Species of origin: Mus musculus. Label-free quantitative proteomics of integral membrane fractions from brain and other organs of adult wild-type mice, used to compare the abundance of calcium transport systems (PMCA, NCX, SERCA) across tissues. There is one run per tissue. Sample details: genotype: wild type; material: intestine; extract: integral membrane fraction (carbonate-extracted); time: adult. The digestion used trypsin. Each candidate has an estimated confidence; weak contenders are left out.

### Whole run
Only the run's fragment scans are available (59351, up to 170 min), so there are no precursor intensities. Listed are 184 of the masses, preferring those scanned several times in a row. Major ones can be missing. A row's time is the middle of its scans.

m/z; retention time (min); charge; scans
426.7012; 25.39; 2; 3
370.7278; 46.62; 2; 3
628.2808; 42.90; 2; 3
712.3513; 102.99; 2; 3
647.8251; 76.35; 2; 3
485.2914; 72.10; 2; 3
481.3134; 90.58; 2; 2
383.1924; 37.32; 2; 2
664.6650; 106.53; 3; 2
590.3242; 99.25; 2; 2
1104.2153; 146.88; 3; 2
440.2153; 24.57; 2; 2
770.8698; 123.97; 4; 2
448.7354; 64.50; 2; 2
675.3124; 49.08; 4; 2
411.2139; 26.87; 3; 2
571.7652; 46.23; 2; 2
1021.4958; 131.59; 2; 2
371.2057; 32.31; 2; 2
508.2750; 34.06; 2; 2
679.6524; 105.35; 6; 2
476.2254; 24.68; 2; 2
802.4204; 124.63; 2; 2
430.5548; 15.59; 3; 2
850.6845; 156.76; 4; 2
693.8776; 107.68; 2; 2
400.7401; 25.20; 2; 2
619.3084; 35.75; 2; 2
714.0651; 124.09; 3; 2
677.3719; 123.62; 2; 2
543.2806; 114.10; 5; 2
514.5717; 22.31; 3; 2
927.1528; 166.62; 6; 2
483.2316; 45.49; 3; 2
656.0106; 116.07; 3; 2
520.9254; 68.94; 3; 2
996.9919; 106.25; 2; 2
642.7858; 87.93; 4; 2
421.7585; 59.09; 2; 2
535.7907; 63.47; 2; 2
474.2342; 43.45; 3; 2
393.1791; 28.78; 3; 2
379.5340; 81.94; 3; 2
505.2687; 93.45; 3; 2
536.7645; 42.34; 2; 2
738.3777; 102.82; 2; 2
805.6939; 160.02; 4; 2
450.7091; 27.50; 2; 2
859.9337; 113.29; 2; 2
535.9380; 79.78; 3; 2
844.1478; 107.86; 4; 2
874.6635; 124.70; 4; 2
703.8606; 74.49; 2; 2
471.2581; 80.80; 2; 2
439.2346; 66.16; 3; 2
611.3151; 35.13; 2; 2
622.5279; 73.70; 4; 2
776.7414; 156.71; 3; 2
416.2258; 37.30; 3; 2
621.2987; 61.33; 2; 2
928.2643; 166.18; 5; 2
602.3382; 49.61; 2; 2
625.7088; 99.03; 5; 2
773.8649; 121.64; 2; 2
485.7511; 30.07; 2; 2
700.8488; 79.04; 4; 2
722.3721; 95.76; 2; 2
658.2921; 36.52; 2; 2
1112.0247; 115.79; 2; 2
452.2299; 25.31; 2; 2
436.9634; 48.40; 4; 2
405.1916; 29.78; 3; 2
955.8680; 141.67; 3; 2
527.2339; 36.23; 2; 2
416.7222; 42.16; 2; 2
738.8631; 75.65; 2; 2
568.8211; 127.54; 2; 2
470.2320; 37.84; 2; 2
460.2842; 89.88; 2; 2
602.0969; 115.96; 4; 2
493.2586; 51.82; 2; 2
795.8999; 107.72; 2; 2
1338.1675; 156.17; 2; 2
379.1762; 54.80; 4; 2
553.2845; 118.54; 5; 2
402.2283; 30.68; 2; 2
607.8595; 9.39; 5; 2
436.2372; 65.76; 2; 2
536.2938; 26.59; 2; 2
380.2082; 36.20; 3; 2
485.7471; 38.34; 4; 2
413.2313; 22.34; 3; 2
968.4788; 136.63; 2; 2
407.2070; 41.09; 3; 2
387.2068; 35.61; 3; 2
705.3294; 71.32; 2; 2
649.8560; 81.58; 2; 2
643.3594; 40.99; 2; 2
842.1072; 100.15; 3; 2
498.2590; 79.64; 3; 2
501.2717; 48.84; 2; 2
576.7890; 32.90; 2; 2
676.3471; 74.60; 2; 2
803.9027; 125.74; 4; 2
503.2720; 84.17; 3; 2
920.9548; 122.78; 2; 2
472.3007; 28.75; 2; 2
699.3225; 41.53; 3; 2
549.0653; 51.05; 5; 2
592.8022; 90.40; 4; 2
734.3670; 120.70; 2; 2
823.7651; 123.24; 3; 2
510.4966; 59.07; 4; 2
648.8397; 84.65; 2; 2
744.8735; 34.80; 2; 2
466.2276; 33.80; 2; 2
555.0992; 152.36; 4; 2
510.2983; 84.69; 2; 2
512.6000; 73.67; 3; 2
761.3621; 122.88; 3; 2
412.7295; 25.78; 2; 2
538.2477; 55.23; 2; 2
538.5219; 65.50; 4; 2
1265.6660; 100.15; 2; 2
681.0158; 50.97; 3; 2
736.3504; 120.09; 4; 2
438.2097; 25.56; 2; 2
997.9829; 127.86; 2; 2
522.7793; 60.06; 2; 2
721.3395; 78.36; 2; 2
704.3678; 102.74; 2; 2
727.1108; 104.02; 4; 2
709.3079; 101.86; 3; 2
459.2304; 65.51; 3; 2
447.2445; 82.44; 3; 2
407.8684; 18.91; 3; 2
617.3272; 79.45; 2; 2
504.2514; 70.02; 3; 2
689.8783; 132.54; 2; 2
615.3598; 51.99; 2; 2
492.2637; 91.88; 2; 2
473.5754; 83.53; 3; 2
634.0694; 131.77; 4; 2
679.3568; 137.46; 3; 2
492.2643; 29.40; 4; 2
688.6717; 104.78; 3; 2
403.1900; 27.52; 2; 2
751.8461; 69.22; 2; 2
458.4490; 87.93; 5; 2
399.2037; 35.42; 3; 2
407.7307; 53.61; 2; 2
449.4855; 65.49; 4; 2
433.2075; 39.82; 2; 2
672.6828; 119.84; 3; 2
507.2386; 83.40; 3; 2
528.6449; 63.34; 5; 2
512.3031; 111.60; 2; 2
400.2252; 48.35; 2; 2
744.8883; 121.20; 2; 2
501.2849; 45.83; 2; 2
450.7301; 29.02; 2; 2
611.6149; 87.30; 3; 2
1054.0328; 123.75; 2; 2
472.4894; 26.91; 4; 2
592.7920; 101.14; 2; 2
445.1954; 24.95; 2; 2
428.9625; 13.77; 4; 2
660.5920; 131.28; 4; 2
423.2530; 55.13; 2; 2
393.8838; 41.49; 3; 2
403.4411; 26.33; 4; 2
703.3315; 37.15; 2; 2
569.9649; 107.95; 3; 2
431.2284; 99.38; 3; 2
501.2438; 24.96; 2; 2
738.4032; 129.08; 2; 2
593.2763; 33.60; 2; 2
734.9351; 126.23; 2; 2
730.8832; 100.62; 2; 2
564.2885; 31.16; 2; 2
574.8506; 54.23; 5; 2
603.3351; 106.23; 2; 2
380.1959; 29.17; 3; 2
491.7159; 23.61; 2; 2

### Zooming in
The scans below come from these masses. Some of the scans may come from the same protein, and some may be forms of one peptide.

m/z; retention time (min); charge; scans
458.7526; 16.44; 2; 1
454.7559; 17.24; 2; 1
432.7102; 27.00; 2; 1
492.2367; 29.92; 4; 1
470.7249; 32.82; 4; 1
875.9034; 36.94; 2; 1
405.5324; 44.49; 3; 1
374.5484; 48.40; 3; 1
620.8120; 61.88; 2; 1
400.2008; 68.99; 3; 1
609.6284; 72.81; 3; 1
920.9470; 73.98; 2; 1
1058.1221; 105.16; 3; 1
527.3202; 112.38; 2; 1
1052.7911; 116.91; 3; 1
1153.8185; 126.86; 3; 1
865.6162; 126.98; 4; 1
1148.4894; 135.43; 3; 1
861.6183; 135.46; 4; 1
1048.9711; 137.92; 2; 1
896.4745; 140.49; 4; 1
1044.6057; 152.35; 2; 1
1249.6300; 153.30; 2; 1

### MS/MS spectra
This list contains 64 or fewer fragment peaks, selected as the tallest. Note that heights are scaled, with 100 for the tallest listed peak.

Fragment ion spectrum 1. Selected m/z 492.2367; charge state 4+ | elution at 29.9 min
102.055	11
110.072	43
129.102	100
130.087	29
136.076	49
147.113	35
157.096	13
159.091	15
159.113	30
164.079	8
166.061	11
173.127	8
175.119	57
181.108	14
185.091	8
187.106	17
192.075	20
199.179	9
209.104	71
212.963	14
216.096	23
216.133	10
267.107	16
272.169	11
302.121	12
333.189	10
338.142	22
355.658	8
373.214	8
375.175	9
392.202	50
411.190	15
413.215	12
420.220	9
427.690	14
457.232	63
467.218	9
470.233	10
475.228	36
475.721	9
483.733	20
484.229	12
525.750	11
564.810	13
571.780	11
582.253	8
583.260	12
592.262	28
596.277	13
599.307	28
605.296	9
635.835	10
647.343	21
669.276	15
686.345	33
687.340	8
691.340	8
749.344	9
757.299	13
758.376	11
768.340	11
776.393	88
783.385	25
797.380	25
Peak annotations: 147.113 (y1), 413.215 (y3), 599.307 (y5), 686.345 (y6), 783.385 (y7), 392.202 (y7^2), 216.133 (b2), 596.277 (b5), 355.658 (b6^2), 427.690 (b8^2), 484.229 (b9^2), 592.262 (b11^2), 129.102 (y1-H2O), 130.087 (y1-NH3), 749.344 (b7-H2O), 375.175 (b7-H2O^2), 475.228 (b9-H2O^2), 475.721 (b9-NH3^2), 525.750 (b10-H2O^2), 583.260 (b11-H2O^2), 102.055 (imm(E)), 110.072 (imm(H))
Match: SKDQHNGSLTDPSSVHEK
Assignment confidence: firm, 99%

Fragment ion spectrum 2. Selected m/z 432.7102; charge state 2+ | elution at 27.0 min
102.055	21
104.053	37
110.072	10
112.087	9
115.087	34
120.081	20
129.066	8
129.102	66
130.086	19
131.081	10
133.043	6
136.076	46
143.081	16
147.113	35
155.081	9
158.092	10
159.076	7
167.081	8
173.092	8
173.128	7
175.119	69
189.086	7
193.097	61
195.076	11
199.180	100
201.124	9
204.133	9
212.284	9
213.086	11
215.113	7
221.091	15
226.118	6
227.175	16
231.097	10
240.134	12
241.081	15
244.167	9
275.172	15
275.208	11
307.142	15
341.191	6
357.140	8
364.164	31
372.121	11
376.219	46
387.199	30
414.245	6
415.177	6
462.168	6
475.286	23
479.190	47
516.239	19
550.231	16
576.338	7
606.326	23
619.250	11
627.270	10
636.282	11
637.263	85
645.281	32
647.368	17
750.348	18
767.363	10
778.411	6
Peak annotations: 147.113 (y1), 275.172 (y3), 376.219 (y4), 475.286 (y5), 606.326 (y6), 129.102 (y1-H2O), 130.086 (y1-NH3), 201.124 (y2-NH3), 241.081 (b2-H2O), 372.121 (b3-H2O), 102.055 (a1), 231.097 (a2), 104.053 (imm(M))
Match: EEMVTGAK
Assignment confidence: firm, 99%

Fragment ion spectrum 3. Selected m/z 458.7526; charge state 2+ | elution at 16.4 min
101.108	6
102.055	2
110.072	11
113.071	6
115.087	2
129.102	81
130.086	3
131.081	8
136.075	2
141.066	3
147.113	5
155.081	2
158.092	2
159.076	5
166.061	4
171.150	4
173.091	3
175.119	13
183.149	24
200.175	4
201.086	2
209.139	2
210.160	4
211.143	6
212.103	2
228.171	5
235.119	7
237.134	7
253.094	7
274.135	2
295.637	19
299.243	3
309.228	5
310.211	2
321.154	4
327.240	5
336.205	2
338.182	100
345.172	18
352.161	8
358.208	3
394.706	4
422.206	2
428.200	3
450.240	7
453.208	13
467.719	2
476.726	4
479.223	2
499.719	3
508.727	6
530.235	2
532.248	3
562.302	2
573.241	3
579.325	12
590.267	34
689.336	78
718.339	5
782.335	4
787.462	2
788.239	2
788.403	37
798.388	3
Peak annotations: 175.119 (y1), 338.182 (y2), 453.208 (y3), 590.267 (y4), 295.637 (y4^2), 689.336 (y5), 345.172 (y5^2), 788.403 (y6), 394.706 (y6^2), 228.171 (b2), 327.240 (b3), 579.325 (b5), 158.092 (y1-NH3), 321.154 (y2-NH3), 573.241 (y4-NH3), 210.160 (b2-H2O), 211.143 (b2-NH3), 309.228 (b3-H2O), 310.211 (b3-NH3), 562.302 (b5-NH3), 101.108 (a1), 200.175 (a2), 299.243 (a3), 450.240 (precursor-NH3^2), 209.139 (int(VH-CO)), 237.134 (int(VH)), 253.094 (int(HD)), 336.205 (int(VVH)), 352.161 (int(VHD)), 110.072 (imm(H)), 136.075 (imm(Y))
Match: KVVHDYR
Assignment confidence: firm, 99%

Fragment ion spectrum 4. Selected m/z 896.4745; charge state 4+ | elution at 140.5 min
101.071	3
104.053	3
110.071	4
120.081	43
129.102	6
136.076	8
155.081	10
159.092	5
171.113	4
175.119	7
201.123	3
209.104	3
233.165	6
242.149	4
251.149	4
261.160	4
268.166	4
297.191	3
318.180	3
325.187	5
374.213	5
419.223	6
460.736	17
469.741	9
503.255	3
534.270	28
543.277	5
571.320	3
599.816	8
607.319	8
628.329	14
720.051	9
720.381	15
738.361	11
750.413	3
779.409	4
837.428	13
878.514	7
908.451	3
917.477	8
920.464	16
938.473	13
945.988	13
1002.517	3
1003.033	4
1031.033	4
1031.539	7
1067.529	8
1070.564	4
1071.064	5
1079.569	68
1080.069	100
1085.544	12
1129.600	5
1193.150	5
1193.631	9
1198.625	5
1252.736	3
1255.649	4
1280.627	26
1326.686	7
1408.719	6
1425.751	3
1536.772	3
Peak annotations: 175.119 (y1), 374.213 (y3), 503.255 (y4), 779.409 (y6), 908.451 (y7), 1280.627 (y10), 1408.719 (y11), 1536.772 (y12), 917.477 (y15^2), 945.988 (y16^2), 1002.517 (y17^2), 1031.033 (y18^2), 1079.569 (y19^2), 720.051 (y19^3), 251.149 (b2), 607.319 (b5), 738.361 (b6), 837.428 (b7), 419.223 (b7^2), 938.473 (b8), 469.741 (b8^2), 1085.544 (b9), 543.277 (b9^2), 1198.625 (b10), 599.816 (b10^2), 1255.649 (b11), 628.329 (b11^2), 1326.686 (b12), 1425.751 (b13), 1070.564 (b29^3), 1071.064 (y19-NH3^2), 920.464 (b8-H2O), 460.736 (b8-H2O^2), 1067.529 (b9-H2O), 534.270 (b9-H2O^2), 155.081 (int(PG)), 171.113 (int(IG)), 201.123 (int(VT)), 233.165 (int(FI-CO)), 242.149 (int(LQ)), 261.160 (int(FI)), 268.166 (int(AVP)), 318.180 (int(FIG)), 325.187 (int(GAVP)), 101.071 (imm(Q)), 104.053 (imm(M)), 110.071 (imm(H)), 120.081 (imm(F)), 136.076 (imm(Y)), 720.381 (y19^3+i), 1031.539 (y18^2+i), 1080.069 (y19^2+i)
Match: HIVEQMVTFIGAVPGIGPSLQKPFQEYLEAQR
Assignment confidence: firm, 99%

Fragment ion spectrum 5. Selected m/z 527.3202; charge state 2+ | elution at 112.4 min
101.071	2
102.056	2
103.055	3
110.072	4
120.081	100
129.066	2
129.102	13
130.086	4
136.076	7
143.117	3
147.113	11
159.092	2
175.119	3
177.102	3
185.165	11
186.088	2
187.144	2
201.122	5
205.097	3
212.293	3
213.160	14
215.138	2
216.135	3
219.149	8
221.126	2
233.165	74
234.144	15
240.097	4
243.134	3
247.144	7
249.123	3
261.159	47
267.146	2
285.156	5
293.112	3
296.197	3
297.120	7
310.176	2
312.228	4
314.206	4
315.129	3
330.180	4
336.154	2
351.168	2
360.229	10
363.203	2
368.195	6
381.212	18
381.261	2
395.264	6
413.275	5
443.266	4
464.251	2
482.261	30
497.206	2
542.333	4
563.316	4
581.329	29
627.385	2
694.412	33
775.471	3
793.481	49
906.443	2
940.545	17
Peak annotations: 147.113 (y1), 234.144 (y2), 381.212 (y3), 482.261 (y4), 581.329 (y5), 694.412 (y6), 793.481 (y7), 940.545 (y8), 261.159 (b2), 360.229 (b3), 129.102 (y1-H2O), 130.086 (y1-NH3), 216.135 (y2-H2O), 363.203 (y3-H2O), 464.251 (y4-H2O), 563.316 (y5-H2O), 775.471 (y7-H2O), 233.165 (a2), 185.165 (int(VI-CO)), 201.122 (int(VT)), 213.160 (int(VI)), 219.149 (int(FV-CO)), 221.126 (int(TF-CO)), 247.144 (int(FV)), 249.123 (int(TF)), 296.197 (int(IVT-H2O)), 312.228 (int(VIV)), 314.206 (int(IVT)), 336.154 (int(TFS)), 413.275 (int(VIVT)), 120.081 (imm(F))
Match: IFVIVTFSK
Assignment confidence: firm, 99%

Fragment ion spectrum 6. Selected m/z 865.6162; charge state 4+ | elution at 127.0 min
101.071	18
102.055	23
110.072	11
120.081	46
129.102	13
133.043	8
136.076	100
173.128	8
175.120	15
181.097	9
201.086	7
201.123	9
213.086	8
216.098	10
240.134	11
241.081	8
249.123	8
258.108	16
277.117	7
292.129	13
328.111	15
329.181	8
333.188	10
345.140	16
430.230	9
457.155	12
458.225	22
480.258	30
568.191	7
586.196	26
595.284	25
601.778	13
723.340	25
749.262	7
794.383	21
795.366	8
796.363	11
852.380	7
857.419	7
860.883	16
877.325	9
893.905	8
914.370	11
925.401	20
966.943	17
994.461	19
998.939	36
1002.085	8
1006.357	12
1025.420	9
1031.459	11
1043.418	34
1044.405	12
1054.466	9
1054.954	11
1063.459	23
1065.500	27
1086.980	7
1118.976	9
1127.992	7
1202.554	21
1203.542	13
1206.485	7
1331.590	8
Peak annotations: 175.120 (y1), 333.188 (y3), 480.258 (y4), 595.284 (y5), 723.340 (y6), 794.383 (y7), 994.461 (y9), 1065.500 (y10), 1202.554 (y11), 601.778 (y11^2), 1331.590 (y12), 796.363 (y14^2), 860.883 (y15^2), 925.401 (y16^2), 998.939 (y17^2), 1063.459 (y18^2), 201.123 (b2), 329.181 (b4), 458.225 (b5), 914.370 (b9), 1043.418 (b10), 1206.485 (b11), 852.380 (y15-NH3^2), 966.943 (y17-CH4SO^2), 1031.459 (y18-CH4SO^2), 1054.466 (y18-H2O^2), 1054.954 (y18-NH3^2), 1118.976 (y19-NH3^2), 240.134 (b3-H2O), 1025.420 (b10-H2O), 173.128 (a2), 430.230 (a5), 201.086 (int(AE)), 213.086 (int(PD)), 216.098 (int(SGA)), 249.123 (int(EF-CO)), 258.108 (int(QE)), 277.117 (int(EF)), 292.129 (int(YQ)), 328.111 (int(PDD)), 345.140 (int(SGAE)), 457.155 (int(EPDD)), 586.196 (int(PDDEE)), 749.262 (int(PDDEEY)), 101.071 (imm(Q)), 102.055 (imm(E)), 110.072 (imm(H)), 120.081 (imm(F)), 136.076 (imm(Y))
Match: LSGAEPDDEEYQEFEEM[+15.9949]LEHAEAAQDFASR
Assignment confidence: firm, 99%

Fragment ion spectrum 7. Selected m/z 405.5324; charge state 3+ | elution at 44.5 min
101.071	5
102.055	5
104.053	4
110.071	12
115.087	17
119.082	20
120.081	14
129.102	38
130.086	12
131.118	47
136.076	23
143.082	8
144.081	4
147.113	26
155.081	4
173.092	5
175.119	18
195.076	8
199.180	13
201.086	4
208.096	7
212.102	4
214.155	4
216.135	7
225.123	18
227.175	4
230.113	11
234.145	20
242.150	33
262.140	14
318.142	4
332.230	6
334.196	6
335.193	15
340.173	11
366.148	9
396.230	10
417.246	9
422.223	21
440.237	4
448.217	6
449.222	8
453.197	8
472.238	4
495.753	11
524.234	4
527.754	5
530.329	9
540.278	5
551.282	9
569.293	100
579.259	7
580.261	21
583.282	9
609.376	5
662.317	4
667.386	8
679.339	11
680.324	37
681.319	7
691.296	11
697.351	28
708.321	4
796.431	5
Peak annotations: 175.119 (y1), 417.246 (y3), 530.329 (y4), 667.386 (y5), 334.196 (y5^2), 796.431 (y6), 472.238 (y7^2), 143.082 (b2), 440.237 (y7-CH4SO^2), 527.754 (y8-H2O^2), 115.087 (a2), 102.055 (imm(E)), 104.053 (imm(M)), 110.071 (imm(H))
Match: AAEM[+15.9949]EHLLER
Assignment confidence: good, 90%
Further peaks fit a co-eluting peptide: LQFSTSK/2 at m/z 405.72, with 147.113 (y1), 234.145 (y2), 242.150 (b2), 335.193 (y3), 422.223 (y4), 569.293 (y5), 697.351 (y6)

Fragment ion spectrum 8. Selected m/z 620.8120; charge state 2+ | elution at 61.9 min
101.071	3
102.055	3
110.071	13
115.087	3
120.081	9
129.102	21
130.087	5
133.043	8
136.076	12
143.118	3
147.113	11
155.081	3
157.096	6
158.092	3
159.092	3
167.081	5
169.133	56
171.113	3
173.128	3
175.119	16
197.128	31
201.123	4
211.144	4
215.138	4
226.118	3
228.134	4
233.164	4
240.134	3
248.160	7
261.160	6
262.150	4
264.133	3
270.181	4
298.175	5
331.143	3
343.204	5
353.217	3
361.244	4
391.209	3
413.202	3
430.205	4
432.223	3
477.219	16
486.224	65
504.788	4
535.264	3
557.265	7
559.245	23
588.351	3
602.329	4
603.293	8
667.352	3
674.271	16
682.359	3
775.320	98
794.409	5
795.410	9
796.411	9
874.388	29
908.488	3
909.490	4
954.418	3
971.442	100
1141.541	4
Peak annotations: 175.119 (y1), 430.205 (y4), 559.245 (y5), 674.271 (y6), 775.320 (y7), 874.388 (y8), 971.442 (y9), 486.224 (y9^2), 1141.541 (y11), 157.096 (b2), 270.181 (b3), 158.092 (y1-NH3), 954.418 (y9-NH3), 477.219 (y9-H2O^2), 129.102 (a2), 143.118 (int(GI-CO)), 169.133 (int(PV-CO)), 171.113 (int(GI)), 173.128 (int(VT-CO)), 197.128 (int(PV)), 201.123 (int(VT)), 211.144 (int(IP)), 298.175 (int(PVT)), 413.202 (int(PVTD)), 102.055 (imm(E))
Match: VGIPVTDEN[-17.0265]GTR
Assignment confidence: fair, 70%

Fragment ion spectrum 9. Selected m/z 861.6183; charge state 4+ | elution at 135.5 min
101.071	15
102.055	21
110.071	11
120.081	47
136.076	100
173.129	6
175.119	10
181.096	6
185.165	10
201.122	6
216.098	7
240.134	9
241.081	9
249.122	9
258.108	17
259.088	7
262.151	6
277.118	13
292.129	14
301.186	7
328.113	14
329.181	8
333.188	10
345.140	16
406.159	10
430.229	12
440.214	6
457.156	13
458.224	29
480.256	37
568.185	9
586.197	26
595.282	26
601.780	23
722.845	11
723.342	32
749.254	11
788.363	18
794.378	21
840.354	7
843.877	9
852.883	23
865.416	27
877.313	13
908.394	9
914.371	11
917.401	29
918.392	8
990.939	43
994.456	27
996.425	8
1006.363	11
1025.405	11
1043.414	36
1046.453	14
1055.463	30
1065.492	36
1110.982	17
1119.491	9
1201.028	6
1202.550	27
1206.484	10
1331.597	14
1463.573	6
Against scan 6, the neutral mass is about 15.99 Da lighter. Recurring here: that scan's y5, y6, y7, y9, y10, y11, y11^2 and y12. Moved by the same mass, divided by the ion's charge: that scan's y14^2 to 788.363, y15^2 to 852.883, y16^2 to 917.401, y17^2 to 990.939, y18^2 to 1055.463.
Peak annotations: 175.119 (y1), 262.151 (y2), 333.188 (y3), 480.256 (y4), 595.282 (y5), 723.342 (y6), 794.378 (y7), 865.416 (y8), 994.456 (y9), 1065.492 (y10), 1202.550 (y11), 601.780 (y11^2), 1331.597 (y12), 722.845 (y13^2), 788.363 (y14^2), 852.883 (y15^2), 917.401 (y16^2), 990.939 (y17^2), 1055.463 (y18^2), 1119.491 (y19^2), 1201.028 (y20^2), 201.122 (b2), 329.181 (b4), 458.224 (b5), 914.371 (b9), 1043.414 (b10), 1206.484 (b11), 1463.573 (b13), 843.877 (y15-H2O^2), 908.394 (y16-H2O^2), 1046.453 (y18-H2O^2), 1110.982 (y19-NH3^2), 240.134 (b3-H2O), 440.214 (b5-H2O), 1025.405 (b10-H2O), 173.129 (a2), 301.186 (a4), 430.229 (a5), 216.098 (int(SGA)), 249.122 (int(EF-CO)), 258.108 (int(QE)), 277.118 (int(EF)), 292.129 (int(YQ)), 328.113 (int(PDD)), 345.140 (int(SGAE)), 406.159 (int(EFE)), 457.156 (int(EPDD)), 586.197 (int(PDDEE)), 101.071 (imm(Q)), 102.055 (imm(E)), 110.071 (imm(H)), 120.081 (imm(F)), 136.076 (imm(Y))
Match: LSGAEPDDEEYQEFEEMLEHAEAAQDFASR
Assignment confidence: firm, 99%

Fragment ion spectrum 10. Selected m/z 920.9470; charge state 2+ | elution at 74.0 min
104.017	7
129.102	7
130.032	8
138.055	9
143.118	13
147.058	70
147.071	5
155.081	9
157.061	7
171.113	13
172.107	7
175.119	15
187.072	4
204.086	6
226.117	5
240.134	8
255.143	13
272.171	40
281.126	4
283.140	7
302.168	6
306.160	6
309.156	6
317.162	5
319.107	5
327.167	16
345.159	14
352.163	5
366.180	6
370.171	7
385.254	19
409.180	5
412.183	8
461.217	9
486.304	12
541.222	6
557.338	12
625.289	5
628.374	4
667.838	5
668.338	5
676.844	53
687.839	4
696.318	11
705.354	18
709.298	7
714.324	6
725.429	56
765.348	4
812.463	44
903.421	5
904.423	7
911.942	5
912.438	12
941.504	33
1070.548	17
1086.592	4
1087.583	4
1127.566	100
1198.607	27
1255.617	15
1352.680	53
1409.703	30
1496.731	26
Peak annotations: 175.119 (y1), 272.171 (y2), 385.254 (y3), 486.304 (y4), 557.338 (y5), 628.374 (y6), 725.429 (y7), 812.463 (y8), 941.504 (y9), 1070.548 (y10), 1127.566 (y11), 1198.607 (y12), 1255.617 (y13), 1352.680 (y14), 676.844 (y14^2), 1409.703 (y15), 705.354 (y15^2), 1496.731 (y16), 171.113 (b2), 345.159 (b3), 714.324 (b8), 255.143 (y2-NH3), 667.838 (y14-H2O^2), 696.318 (b8-H2O), 143.118 (a2), 317.162 (a3), 911.942 (precursor-H2O^2), 912.438 (precursor-NH3^2), 155.081 (int(GP)), 187.072 (int(GE)), 226.117 (int(PGA)), 240.134 (int(PAA)), 283.140 (int(GPGA)), 319.107 (int(C[+71.0371]SG)), 327.167 (int(SPAA)), 412.183 (int(PGAGE)), 541.222 (int(PGAGEE)), 668.338 (y14-H2O^2+i)
Match: GLC[+71.0371]SGPGAGEESPAATLPR
Assignment confidence: good, 90%

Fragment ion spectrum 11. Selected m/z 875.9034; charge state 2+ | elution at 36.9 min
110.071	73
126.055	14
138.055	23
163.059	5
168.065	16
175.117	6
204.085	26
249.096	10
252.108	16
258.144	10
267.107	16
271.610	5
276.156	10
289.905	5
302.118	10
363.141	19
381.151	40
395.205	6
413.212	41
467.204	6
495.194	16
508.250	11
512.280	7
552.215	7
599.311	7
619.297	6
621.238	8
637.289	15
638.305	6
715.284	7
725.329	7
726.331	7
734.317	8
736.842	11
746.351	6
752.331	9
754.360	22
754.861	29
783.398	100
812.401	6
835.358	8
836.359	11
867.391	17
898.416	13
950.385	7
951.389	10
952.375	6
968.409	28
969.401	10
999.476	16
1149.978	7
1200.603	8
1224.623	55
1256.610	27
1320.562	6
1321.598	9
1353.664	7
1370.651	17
Against scan 1, this peptide measures about 215.13 Da lighter. Recurring here: that scan's y3, y5 and y7. Shifted by that mass: scan 1's b5 to 381.151 (b3 here).
Peak annotations: 276.156 (y2), 413.212 (y3), 512.280 (y4), 599.311 (y5), 783.398 (y7), 999.476 (y9), 1256.610 (y12), 1370.651 (y13), 754.360 (y14^2), 381.151 (b3), 495.194 (b4), 552.215 (b5), 752.331 (b7), 968.409 (b9), 258.144 (y2-H2O), 395.205 (y3-H2O), 363.141 (b3-H2O), 621.238 (b6-H2O), 734.317 (b7-H2O), 836.359 (b8-NH3), 867.391 (precursor-NH3^2), 249.096 (int(HE-H2O)), 252.108 (int(HN)), 267.107 (int(HE)), 508.250 (int(PSSVH)), 637.289 (int(PSSVHE)), 110.071 (imm(H)), 754.861 (y14^2+i)
Match: DQHNGSLTDPSSVHEK
Assignment confidence: firm, 99%

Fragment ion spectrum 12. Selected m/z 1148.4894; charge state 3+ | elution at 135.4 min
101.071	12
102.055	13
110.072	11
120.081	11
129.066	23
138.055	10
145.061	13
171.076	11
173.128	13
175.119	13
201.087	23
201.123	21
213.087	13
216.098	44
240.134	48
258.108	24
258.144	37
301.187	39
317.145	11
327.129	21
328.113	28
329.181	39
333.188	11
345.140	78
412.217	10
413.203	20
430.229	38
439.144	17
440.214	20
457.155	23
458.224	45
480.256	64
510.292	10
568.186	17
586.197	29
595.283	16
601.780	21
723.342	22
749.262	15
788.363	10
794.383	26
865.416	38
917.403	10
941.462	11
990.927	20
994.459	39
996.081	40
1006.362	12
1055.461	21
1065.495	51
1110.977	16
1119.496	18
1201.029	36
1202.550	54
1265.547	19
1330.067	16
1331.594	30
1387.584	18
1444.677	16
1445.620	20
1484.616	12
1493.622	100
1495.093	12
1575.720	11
Same neutral mass as scan 9, at another charge and at about the same time. Recurring here: scan 9's y11, y11^2, y12, y14^2, y16^2, y18^2, y19^2 and y20^2.
Peak annotations: 175.119 (y1), 333.188 (y3), 480.256 (y4), 595.283 (y5), 723.342 (y6), 794.383 (y7), 865.416 (y8), 994.459 (y9), 1065.495 (y10), 1202.550 (y11), 601.780 (y11^2), 1331.594 (y12), 1444.677 (y13), 1575.720 (y14), 788.363 (y14^2), 917.403 (y16^2), 1055.461 (y18^2), 1119.496 (y19^2), 1201.029 (y20^2), 1265.547 (y21^2), 1330.067 (y22^2), 1387.584 (y23^2), 1493.622 (y25^2), 201.123 (b2), 258.144 (b3), 329.181 (b4), 458.224 (b5), 1110.977 (y19-NH3^2), 1484.616 (y25-H2O^2), 240.134 (b3-H2O), 440.214 (b5-H2O), 173.128 (a2), 301.187 (a4), 430.229 (a5), 129.066 (int(GA)), 145.061 (int(SG)), 201.087 (int(AE)), 213.087 (int(PD)), 216.098 (int(SGA)), 258.108 (int(QE)), 328.113 (int(PDD)), 345.140 (int(SGAE)), 457.155 (int(EPDD)), 586.197 (int(PDDEE)), 749.262 (int(PDDEEY)), 101.071 (imm(Q)), 102.055 (imm(E)), 110.072 (imm(H)), 120.081 (imm(F))
Match: LSGAEPDDEEYQEFEEMLEHAEAAQDFASR
Assignment confidence: firm, 99%

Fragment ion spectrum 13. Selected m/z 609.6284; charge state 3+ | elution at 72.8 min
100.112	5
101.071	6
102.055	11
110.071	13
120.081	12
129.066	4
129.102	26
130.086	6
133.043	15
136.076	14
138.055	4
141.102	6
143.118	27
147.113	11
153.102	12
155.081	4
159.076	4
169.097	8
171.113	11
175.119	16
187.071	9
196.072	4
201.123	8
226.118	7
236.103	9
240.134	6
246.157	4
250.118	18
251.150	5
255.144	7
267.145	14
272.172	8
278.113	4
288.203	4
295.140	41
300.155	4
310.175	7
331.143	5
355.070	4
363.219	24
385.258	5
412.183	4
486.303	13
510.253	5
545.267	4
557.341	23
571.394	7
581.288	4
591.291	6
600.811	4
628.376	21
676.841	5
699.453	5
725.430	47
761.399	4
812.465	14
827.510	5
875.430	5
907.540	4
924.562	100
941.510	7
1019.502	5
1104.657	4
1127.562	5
Relative to scan 10, this peptide measures about 14.02 Da lighter. Recurring here: that scan's y4, y5, y6, y7, y8, y9, y11 and y14^2. Shifted by that mass: that scan's b3 to 331.143.
Peak annotations: 175.119 (y1), 272.172 (y2), 385.258 (y3), 486.303 (y4), 557.341 (y5), 628.376 (y6), 725.430 (y7), 363.219 (y7^2), 812.465 (y8), 941.510 (y9), 1127.562 (y11), 676.841 (y14^2), 171.113 (b2), 331.143 (b3), 255.144 (y2-NH3), 591.291 (y12-NH3^2), 153.102 (b2-H2O), 143.118 (a2), 226.118 (int(PGA)), 240.134 (int(PAA)), 412.183 (int(PGAGE)), 102.055 (imm(E)), 133.043 (imm(C(cam)))
Match: GLC[+57.0215]SGPGAGEESPAATLPR
Assignment confidence: firm, 99%

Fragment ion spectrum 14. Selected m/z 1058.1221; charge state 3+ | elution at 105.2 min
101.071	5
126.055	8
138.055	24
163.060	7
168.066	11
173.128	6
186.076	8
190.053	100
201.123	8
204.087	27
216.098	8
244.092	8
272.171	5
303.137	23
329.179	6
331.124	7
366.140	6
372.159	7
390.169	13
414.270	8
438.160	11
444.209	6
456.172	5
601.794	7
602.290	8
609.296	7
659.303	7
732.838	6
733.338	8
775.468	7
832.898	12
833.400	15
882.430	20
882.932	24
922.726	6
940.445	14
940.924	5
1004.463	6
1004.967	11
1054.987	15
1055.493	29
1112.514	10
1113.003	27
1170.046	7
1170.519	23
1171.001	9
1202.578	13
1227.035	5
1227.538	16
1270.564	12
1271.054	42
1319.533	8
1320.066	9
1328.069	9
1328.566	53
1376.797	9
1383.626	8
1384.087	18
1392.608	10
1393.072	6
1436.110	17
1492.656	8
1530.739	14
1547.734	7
Peak annotations: 272.171 (y2), 1202.578 (y10), 601.794 (y10^2), 659.303 (y11^2), 732.838 (y12^2), 832.898 (y14^2), 882.430 (y15^2), 1004.463 (y17^2), 1054.987 (y18^2), 1112.514 (y19^2), 1227.035 (y21^2), 1270.564 (y22^2), 1328.069 (y23^2), 190.053 (b1), 303.137 (b2), 390.169 (b3), 372.159 (b3-H2O), 329.179 (int(LSQ)), 331.124 (int(SQD)), 444.209 (int(LSQD)), 101.071 (imm(Q)), 602.290 (y10^2+i), 733.338 (y12^2+i), 833.400 (y14^2+i), 882.932 (y15^2+i), 1004.967 (y17^2+i), 1055.493 (y18^2+i)
Match: [+42.0106]-M[+15.9949]LSQDSNDDTEDVSLFDAEEETTNRPR
Assignment confidence: firm, 99%

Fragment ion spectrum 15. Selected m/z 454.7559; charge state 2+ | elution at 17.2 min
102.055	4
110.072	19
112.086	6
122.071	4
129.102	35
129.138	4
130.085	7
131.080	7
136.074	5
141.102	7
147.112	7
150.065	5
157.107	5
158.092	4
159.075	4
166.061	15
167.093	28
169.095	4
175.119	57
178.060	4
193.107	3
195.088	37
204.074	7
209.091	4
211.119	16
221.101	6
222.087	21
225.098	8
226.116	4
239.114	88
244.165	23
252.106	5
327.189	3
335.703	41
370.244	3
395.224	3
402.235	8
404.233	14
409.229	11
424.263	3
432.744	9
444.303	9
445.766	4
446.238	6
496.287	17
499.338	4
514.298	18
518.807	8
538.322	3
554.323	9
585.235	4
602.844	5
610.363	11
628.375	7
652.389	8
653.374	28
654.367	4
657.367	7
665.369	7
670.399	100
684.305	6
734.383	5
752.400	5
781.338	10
Peak annotations: 175.119 (y1), 444.303 (y3), 670.399 (y5), 335.703 (y5^2), 404.233 (y6^2), 239.114 (b2), 157.107 (y1-H2O), 158.092 (y1-NH3), 652.389 (y5-H2O), 653.374 (y5-NH3), 327.189 (y5-NH3^2), 395.224 (y6-H2O^2), 221.101 (b2-H2O), 211.119 (a2), 446.238 (precursor-NH3^2), 496.287 (int(PEIR)), 102.055 (imm(E)), 110.072 (imm(H)), 112.086 (imm(R-NH3))
Match: THPEIRR
Assignment confidence: firm, 98%

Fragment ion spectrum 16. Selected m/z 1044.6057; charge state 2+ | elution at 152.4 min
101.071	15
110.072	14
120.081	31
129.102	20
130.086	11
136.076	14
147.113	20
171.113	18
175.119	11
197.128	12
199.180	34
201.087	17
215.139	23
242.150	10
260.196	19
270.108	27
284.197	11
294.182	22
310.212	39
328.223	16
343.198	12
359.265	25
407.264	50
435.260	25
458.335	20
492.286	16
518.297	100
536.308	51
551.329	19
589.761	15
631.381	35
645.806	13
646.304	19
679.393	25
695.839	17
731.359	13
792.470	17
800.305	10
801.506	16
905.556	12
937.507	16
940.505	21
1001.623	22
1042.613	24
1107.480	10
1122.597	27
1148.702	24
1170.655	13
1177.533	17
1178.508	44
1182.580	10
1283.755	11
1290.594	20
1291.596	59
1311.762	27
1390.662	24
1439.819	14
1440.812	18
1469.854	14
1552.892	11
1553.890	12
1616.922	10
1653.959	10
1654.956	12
Peak annotations: 147.113 (y1), 260.196 (y2), 359.265 (y3), 458.335 (y4), 801.506 (y7), 1001.623 (y9), 1148.702 (y10), 1311.762 (y11), 1439.819 (y12), 1552.892 (y13), 1653.959 (y14), 435.260 (b4), 536.308 (b5), 940.505 (b8), 129.102 (y1-H2O), 130.086 (y1-NH3), 518.297 (b5-H2O), 631.381 (b6-H2O), 294.182 (a3), 407.264 (a4), 310.212 (int(LIT-H2O)), 328.223 (int(LIT)), 343.198 (int(TLQ)), 101.071 (imm(Q)), 120.081 (imm(F)), 136.076 (imm(Y)), 1440.812 (y12+i), 1553.890 (y13+i), 1654.956 (y14+i)
Match: [-17.0265]-QPLITLQYFSLETLVVLK
Assignment confidence: firm, 99%

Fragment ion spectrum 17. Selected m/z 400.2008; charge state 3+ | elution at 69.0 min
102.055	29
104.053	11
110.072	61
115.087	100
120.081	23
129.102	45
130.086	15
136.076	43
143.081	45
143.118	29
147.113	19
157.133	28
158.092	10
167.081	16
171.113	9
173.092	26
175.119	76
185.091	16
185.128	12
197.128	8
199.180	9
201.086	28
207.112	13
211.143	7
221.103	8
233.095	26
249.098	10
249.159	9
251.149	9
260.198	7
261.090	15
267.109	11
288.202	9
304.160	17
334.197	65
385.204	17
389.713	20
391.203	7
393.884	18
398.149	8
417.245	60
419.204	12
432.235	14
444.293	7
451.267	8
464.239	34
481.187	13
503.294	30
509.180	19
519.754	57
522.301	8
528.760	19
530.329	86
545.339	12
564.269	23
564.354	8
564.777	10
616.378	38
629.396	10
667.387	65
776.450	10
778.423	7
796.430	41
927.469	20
Compared with scan 7, the neutral mass is about 15.99 Da lighter. Shared peaks include scan 7's b2, y1, y3, y4, y5, y5^2 and y6. Shifted by that mass, divided by the ion's charge: scan 7's y7^2 to 464.239.
Peak annotations: 175.119 (y1), 304.160 (y2), 417.245 (y3), 530.329 (y4), 667.387 (y5), 334.197 (y5^2), 796.430 (y6), 927.469 (y7), 464.239 (y7^2), 528.760 (y8^2), 143.081 (b2), 158.092 (y1-NH3), 778.423 (y6-H2O), 389.713 (y6-H2O^2), 519.754 (y8-H2O^2), 115.087 (a2), 173.092 (int(AE-CO)), 201.086 (int(AE)), 233.095 (int(EM-CO)), 249.098 (int(EH-H2O)), 251.149 (int(HL)), 261.090 (int(EM)), 267.109 (int(EH)), 398.149 (int(MEH)), 102.055 (imm(E)), 104.053 (imm(M)), 110.072 (imm(H))
Match: AAEMEHLLER
Assignment confidence: firm, 99%

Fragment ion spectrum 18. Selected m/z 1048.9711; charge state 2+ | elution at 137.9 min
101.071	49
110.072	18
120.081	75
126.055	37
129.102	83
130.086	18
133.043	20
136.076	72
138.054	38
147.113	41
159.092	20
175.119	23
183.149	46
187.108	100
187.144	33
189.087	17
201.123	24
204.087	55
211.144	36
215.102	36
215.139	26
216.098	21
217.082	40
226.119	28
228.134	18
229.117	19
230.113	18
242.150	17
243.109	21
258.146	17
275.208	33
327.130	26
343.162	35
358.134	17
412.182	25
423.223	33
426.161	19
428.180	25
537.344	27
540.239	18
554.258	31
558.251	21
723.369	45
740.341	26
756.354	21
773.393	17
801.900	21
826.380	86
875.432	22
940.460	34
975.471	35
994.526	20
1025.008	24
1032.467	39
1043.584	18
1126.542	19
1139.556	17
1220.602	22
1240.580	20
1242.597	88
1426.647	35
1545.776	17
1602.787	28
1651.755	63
Peak annotations: 147.113 (y1), 423.223 (y3), 554.258 (y4), 740.341 (y5), 940.460 (y7), 1126.542 (y8), 1240.580 (y9), 1426.647 (y11), 1651.755 (y13), 826.380 (y13^2), 217.082 (b2), 129.102 (y1-H2O), 130.086 (y1-NH3), 258.146 (y2-H2O), 327.130 (b4-H2O), 428.180 (b5-H2O), 189.087 (a2), 230.113 (int(AGT)), 412.182 (int(PQGE)), 101.071 (imm(Q)), 120.081 (imm(F)), 159.092 (imm(W))
Match: SEAGTPQGENWLSWMFEK
Assignment confidence: firm, 99%

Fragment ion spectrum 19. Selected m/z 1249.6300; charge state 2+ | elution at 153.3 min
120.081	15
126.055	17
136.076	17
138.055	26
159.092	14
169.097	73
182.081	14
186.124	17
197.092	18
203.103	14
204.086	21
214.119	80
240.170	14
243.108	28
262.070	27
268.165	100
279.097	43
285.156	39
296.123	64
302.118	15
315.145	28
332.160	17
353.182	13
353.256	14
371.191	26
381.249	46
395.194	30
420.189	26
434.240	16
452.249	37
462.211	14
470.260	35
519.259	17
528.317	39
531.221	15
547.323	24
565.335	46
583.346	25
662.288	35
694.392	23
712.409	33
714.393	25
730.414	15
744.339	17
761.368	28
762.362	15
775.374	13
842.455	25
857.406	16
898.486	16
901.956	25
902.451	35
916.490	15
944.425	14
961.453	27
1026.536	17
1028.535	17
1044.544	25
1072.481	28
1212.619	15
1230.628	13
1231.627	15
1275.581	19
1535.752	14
Peak annotations: 182.081 (y1), 296.123 (y2), 395.194 (y3), 203.103 (b2), 371.191 (b4), 470.260 (b5), 583.346 (b6), 730.414 (b7), 916.490 (b8), 1044.544 (b9), 1230.628 (b10), 279.097 (y2-NH3), 353.182 (b4-H2O), 452.249 (b5-H2O), 565.335 (b6-H2O), 712.409 (b7-H2O), 898.486 (b8-H2O), 1026.536 (b9-H2O), 1212.619 (b10-H2O), 268.165 (int(PAV)), 285.156 (int(NAV)), 381.249 (int(PAVL)), 420.189 (int(SFNA)), 462.211 (int(FWQ)), 528.317 (int(PAVLF)), 714.393 (int(PAVLFW)), 120.081 (imm(F)), 136.076 (imm(Y)), 159.092 (imm(W)), 1231.627 (b10+i)
Match: TTPAVLFWQWINQSFNAVVNY
Assignment confidence: firm, 99%

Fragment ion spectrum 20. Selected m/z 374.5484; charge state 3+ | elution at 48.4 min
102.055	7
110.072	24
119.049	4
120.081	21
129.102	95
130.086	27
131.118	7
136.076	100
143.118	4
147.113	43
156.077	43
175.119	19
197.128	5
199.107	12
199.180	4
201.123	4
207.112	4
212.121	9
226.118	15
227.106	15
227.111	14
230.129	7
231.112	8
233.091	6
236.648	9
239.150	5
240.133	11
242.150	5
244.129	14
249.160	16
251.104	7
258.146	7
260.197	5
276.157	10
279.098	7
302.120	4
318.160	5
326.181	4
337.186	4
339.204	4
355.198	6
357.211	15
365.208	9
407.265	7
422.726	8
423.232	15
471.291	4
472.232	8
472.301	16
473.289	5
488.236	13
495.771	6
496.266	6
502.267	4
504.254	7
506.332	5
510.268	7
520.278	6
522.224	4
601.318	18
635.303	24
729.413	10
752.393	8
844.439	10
Peak annotations: 156.077 (y1), 227.111 (y2), 326.181 (y3), 423.232 (y4), 212.121 (y4^2), 510.268 (y5), 752.393 (y7), 242.150 (b2), 495.771 (y9-H2O^2), 496.266 (y9-NH3^2), 102.055 (imm(E)), 110.072 (imm(H))
Match: LQKLESPVAH
Assignment confidence: firm, 99%
Further peaks fit a co-eluting peptide: LYDKIDPEK/3 at m/z 374.20, with 147.113 (y1), 276.157 (y2), 488.236 (y4), 520.278 (b4), 601.318 (y5), 729.413 (y6), 844.439 (y7)

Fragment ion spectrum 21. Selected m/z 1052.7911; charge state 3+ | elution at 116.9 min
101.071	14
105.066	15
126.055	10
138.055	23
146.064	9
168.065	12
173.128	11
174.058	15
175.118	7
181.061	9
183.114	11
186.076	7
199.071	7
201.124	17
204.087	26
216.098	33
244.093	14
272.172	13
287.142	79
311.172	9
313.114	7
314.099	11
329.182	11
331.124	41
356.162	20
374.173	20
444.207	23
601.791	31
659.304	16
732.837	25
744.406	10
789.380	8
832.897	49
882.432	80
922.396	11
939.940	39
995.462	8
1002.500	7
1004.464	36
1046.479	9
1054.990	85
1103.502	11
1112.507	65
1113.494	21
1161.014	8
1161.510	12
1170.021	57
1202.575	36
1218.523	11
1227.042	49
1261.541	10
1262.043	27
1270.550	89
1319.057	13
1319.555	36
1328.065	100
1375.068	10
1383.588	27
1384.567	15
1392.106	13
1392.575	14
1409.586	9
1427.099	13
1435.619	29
Against scan 14, this peptide measures about 15.99 Da lighter. Recurring here: scan 14's y14^2, y15^2, y17^2, y18^2, y19^2, y21^2, y22^2 and y23^2. Shifted by that mass: that scan's b1 to 174.058, b2 to 287.142, b3 to 374.173.
Peak annotations: 175.118 (y1), 272.172 (y2), 744.406 (y6), 1002.500 (y8), 1202.575 (y10), 601.791 (y10^2), 659.304 (y11^2), 732.837 (y12^2), 789.380 (y13^2), 832.897 (y14^2), 882.432 (y15^2), 939.940 (y16^2), 1004.464 (y17^2), 1054.990 (y18^2), 1112.507 (y19^2), 1170.021 (y20^2), 1227.042 (y21^2), 1270.550 (y22^2), 1328.065 (y23^2), 1392.106 (y24^2), 1435.619 (y25^2), 174.058 (b1), 287.142 (b2), 374.173 (b3), 995.462 (y17-H2O^2), 1046.479 (y18-NH3^2), 1103.502 (y19-H2O^2), 1161.014 (y20-H2O^2), 1161.510 (y20-NH3^2), 1218.523 (y21-NH3^2), 1261.541 (y22-H2O^2), 1262.043 (y22-NH3^2), 1319.057 (y23-H2O^2), 1319.555 (y23-NH3^2), 1383.588 (y24-NH3^2), 1427.099 (y25-NH3^2), 356.162 (b3-H2O), 146.064 (a1), 173.128 (int(LS-CO)), 183.114 (int(LS-H2O)), 201.124 (int(LS)), 216.098 (int(SQ)), 244.093 (int(QD)), 311.172 (int(LSQ-H2O)), 313.114 (int(SQD-H2O)), 329.182 (int(LSQ)), 331.124 (int(SQD)), 444.207 (int(LSQD)), 101.071 (imm(Q))
Match: [+42.0106]-MLSQDSNDDTEDVSLFDAEEETTNRPR
Assignment confidence: firm, 99%

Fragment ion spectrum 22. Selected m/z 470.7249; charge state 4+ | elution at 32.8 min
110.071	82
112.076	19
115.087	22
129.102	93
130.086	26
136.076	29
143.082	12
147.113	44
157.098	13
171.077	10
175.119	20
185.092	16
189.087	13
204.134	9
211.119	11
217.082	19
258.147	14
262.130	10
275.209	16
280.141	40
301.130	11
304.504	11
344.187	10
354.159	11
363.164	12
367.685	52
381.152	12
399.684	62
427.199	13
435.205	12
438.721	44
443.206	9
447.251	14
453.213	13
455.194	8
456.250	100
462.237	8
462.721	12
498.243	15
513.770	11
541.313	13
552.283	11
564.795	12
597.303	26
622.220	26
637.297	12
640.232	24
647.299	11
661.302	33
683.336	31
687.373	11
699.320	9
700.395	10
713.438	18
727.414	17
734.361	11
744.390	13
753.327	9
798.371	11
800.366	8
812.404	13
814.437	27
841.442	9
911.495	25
Peak annotations: 147.113 (y1), 275.209 (y2), 541.313 (y4), 727.414 (y6), 814.437 (y7), 911.495 (y8), 456.250 (y8^2), 304.504 (y8^3), 513.770 (y9^2), 462.237 (y13^3), 381.152 (b3), 640.232 (b6), 753.327 (b7), 129.102 (y1-H2O), 130.086 (y1-NH3), 447.251 (y8-H2O^2), 622.220 (b6-H2O), 258.147 (int(GSL)), 453.213 (int(SVHE)), 637.297 (int(PSSVHE)), 110.071 (imm(H))
Match: DQHN[+0.9840]GSLTDPSSVHEKK
Assignment confidence: good, 95%

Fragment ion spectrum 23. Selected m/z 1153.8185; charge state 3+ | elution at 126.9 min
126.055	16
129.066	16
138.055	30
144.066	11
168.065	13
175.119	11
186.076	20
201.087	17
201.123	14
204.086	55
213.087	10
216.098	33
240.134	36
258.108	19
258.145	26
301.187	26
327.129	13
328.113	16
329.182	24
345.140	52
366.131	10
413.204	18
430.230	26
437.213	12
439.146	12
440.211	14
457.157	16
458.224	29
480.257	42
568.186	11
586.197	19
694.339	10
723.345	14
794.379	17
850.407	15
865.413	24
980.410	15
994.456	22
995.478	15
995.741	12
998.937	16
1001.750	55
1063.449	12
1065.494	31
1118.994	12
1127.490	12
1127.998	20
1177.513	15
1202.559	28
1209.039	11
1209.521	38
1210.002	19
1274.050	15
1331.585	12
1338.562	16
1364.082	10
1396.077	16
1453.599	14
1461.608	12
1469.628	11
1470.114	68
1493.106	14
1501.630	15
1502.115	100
The same neutral mass as scan 6, in a different charge state and at about the same time. Recurring here: scan 6's y6, y7, y9, y10, y11, y12, y17^2 and y18^2.
Peak annotations: 175.119 (y1), 480.257 (y4), 723.345 (y6), 794.379 (y7), 865.413 (y8), 994.456 (y9), 1065.494 (y10), 1202.559 (y11), 1331.585 (y12), 998.937 (y17^2), 1063.449 (y18^2), 1127.490 (y19^2), 1501.630 (y25^2), 201.123 (b2), 258.145 (b3), 329.182 (b4), 458.224 (b5), 1493.106 (y25-NH3^2), 240.134 (b3-H2O), 440.211 (b5-H2O), 301.187 (a4), 430.230 (a5), 216.098 (int(SGA)), 258.108 (int(GAE)), 328.113 (int(PDD)), 345.140 (int(SGAE)), 457.157 (int(EPDD)), 586.197 (int(PDDEE)), 1127.998 (y19^2+i)
Match: LSGAEPDDEEYQEFEEM[+15.9949]LEHAEAAQDFASR
Assignment confidence: firm, 99%

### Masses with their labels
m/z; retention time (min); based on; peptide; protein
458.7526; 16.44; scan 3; KVVHDYR; Sfxn1
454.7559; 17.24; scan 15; THPEIRR; Sfxn1
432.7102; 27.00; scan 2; EEMVTGAK; Syvn1
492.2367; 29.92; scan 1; SKDQHNGSLTDPSSVHEK; Vmp1
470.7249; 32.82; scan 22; DQHN[+0.9840]GSLTDPSSVHEKK; Vmp1
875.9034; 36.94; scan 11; DQHNGSLTDPSSVHEK; Vmp1
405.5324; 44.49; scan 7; AAEM[+15.9949]EHLLER; Syvn1
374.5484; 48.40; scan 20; LQKLESPVAH; Syvn1
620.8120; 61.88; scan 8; VGIPVTDEN[-17.0265]GTR (uncertain); Sfxn1, if the peptide is right
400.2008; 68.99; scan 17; AAEMEHLLER; Syvn1
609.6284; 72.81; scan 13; GLC[+57.0215]SGPGAGEESPAATLPR; Pgrmc2
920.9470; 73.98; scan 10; GLC[+71.0371]SGPGAGEESPAATLPR; Pgrmc2
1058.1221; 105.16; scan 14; [+42.0106]-M[+15.9949]LSQDSNDDTEDVSLFDAEEETTNRPR; Tvp23b
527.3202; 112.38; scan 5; IFVIVTFSK; Vmp1
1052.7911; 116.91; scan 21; [+42.0106]-MLSQDSNDDTEDVSLFDAEEETTNRPR; Tvp23b
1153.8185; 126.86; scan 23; LSGAEPDDEEYQEFEEM[+15.9949]LEHAEAAQDFASR; Vmp1
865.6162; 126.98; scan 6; LSGAEPDDEEYQEFEEM[+15.9949]LEHAEAAQDFASR; Vmp1
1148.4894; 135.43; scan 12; LSGAEPDDEEYQEFEEMLEHAEAAQDFASR; Vmp1
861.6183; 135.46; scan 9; LSGAEPDDEEYQEFEEMLEHAEAAQDFASR; Vmp1
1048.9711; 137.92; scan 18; SEAGTPQGENWLSWMFEK; Vmp1
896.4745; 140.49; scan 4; HIVEQMVTFIGAVPGIGPSLQKPFQEYLEAQR; Vmp1
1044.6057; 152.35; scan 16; [-17.0265]-QPLITLQYFSLETLVVLK; Vmp1
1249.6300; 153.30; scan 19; TTPAVLFWQWINQSFNAVVNY; Sfxn1

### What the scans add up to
- Scans 1, 4, 5, 6, 9, 11, 12, 16, 18, 22 and 23: 8 peptides of Vacuole membrane protein 1 (Vmp1, Q99KU0). These scans cover residues 16-34, 49-66, 214-243, 306-346 and 353-370 of its 406 residues.
- Scans 2, 7, 17 and 20: 3 peptides of E3 ubiquitin-protein ligase synoviolin (Syvn1, Q9DBY1). These scans cover residues 71-80, 296-303 and 603-612 of its 612 residues.
- Scans 3, 15 and 19: 3 peptides of Sideroflexin-1 (Sfxn1, Q99JR1). These scans cover residues 49-55, 113-133 and 309-315 of its 322 residues. Scan 8 may belong here too.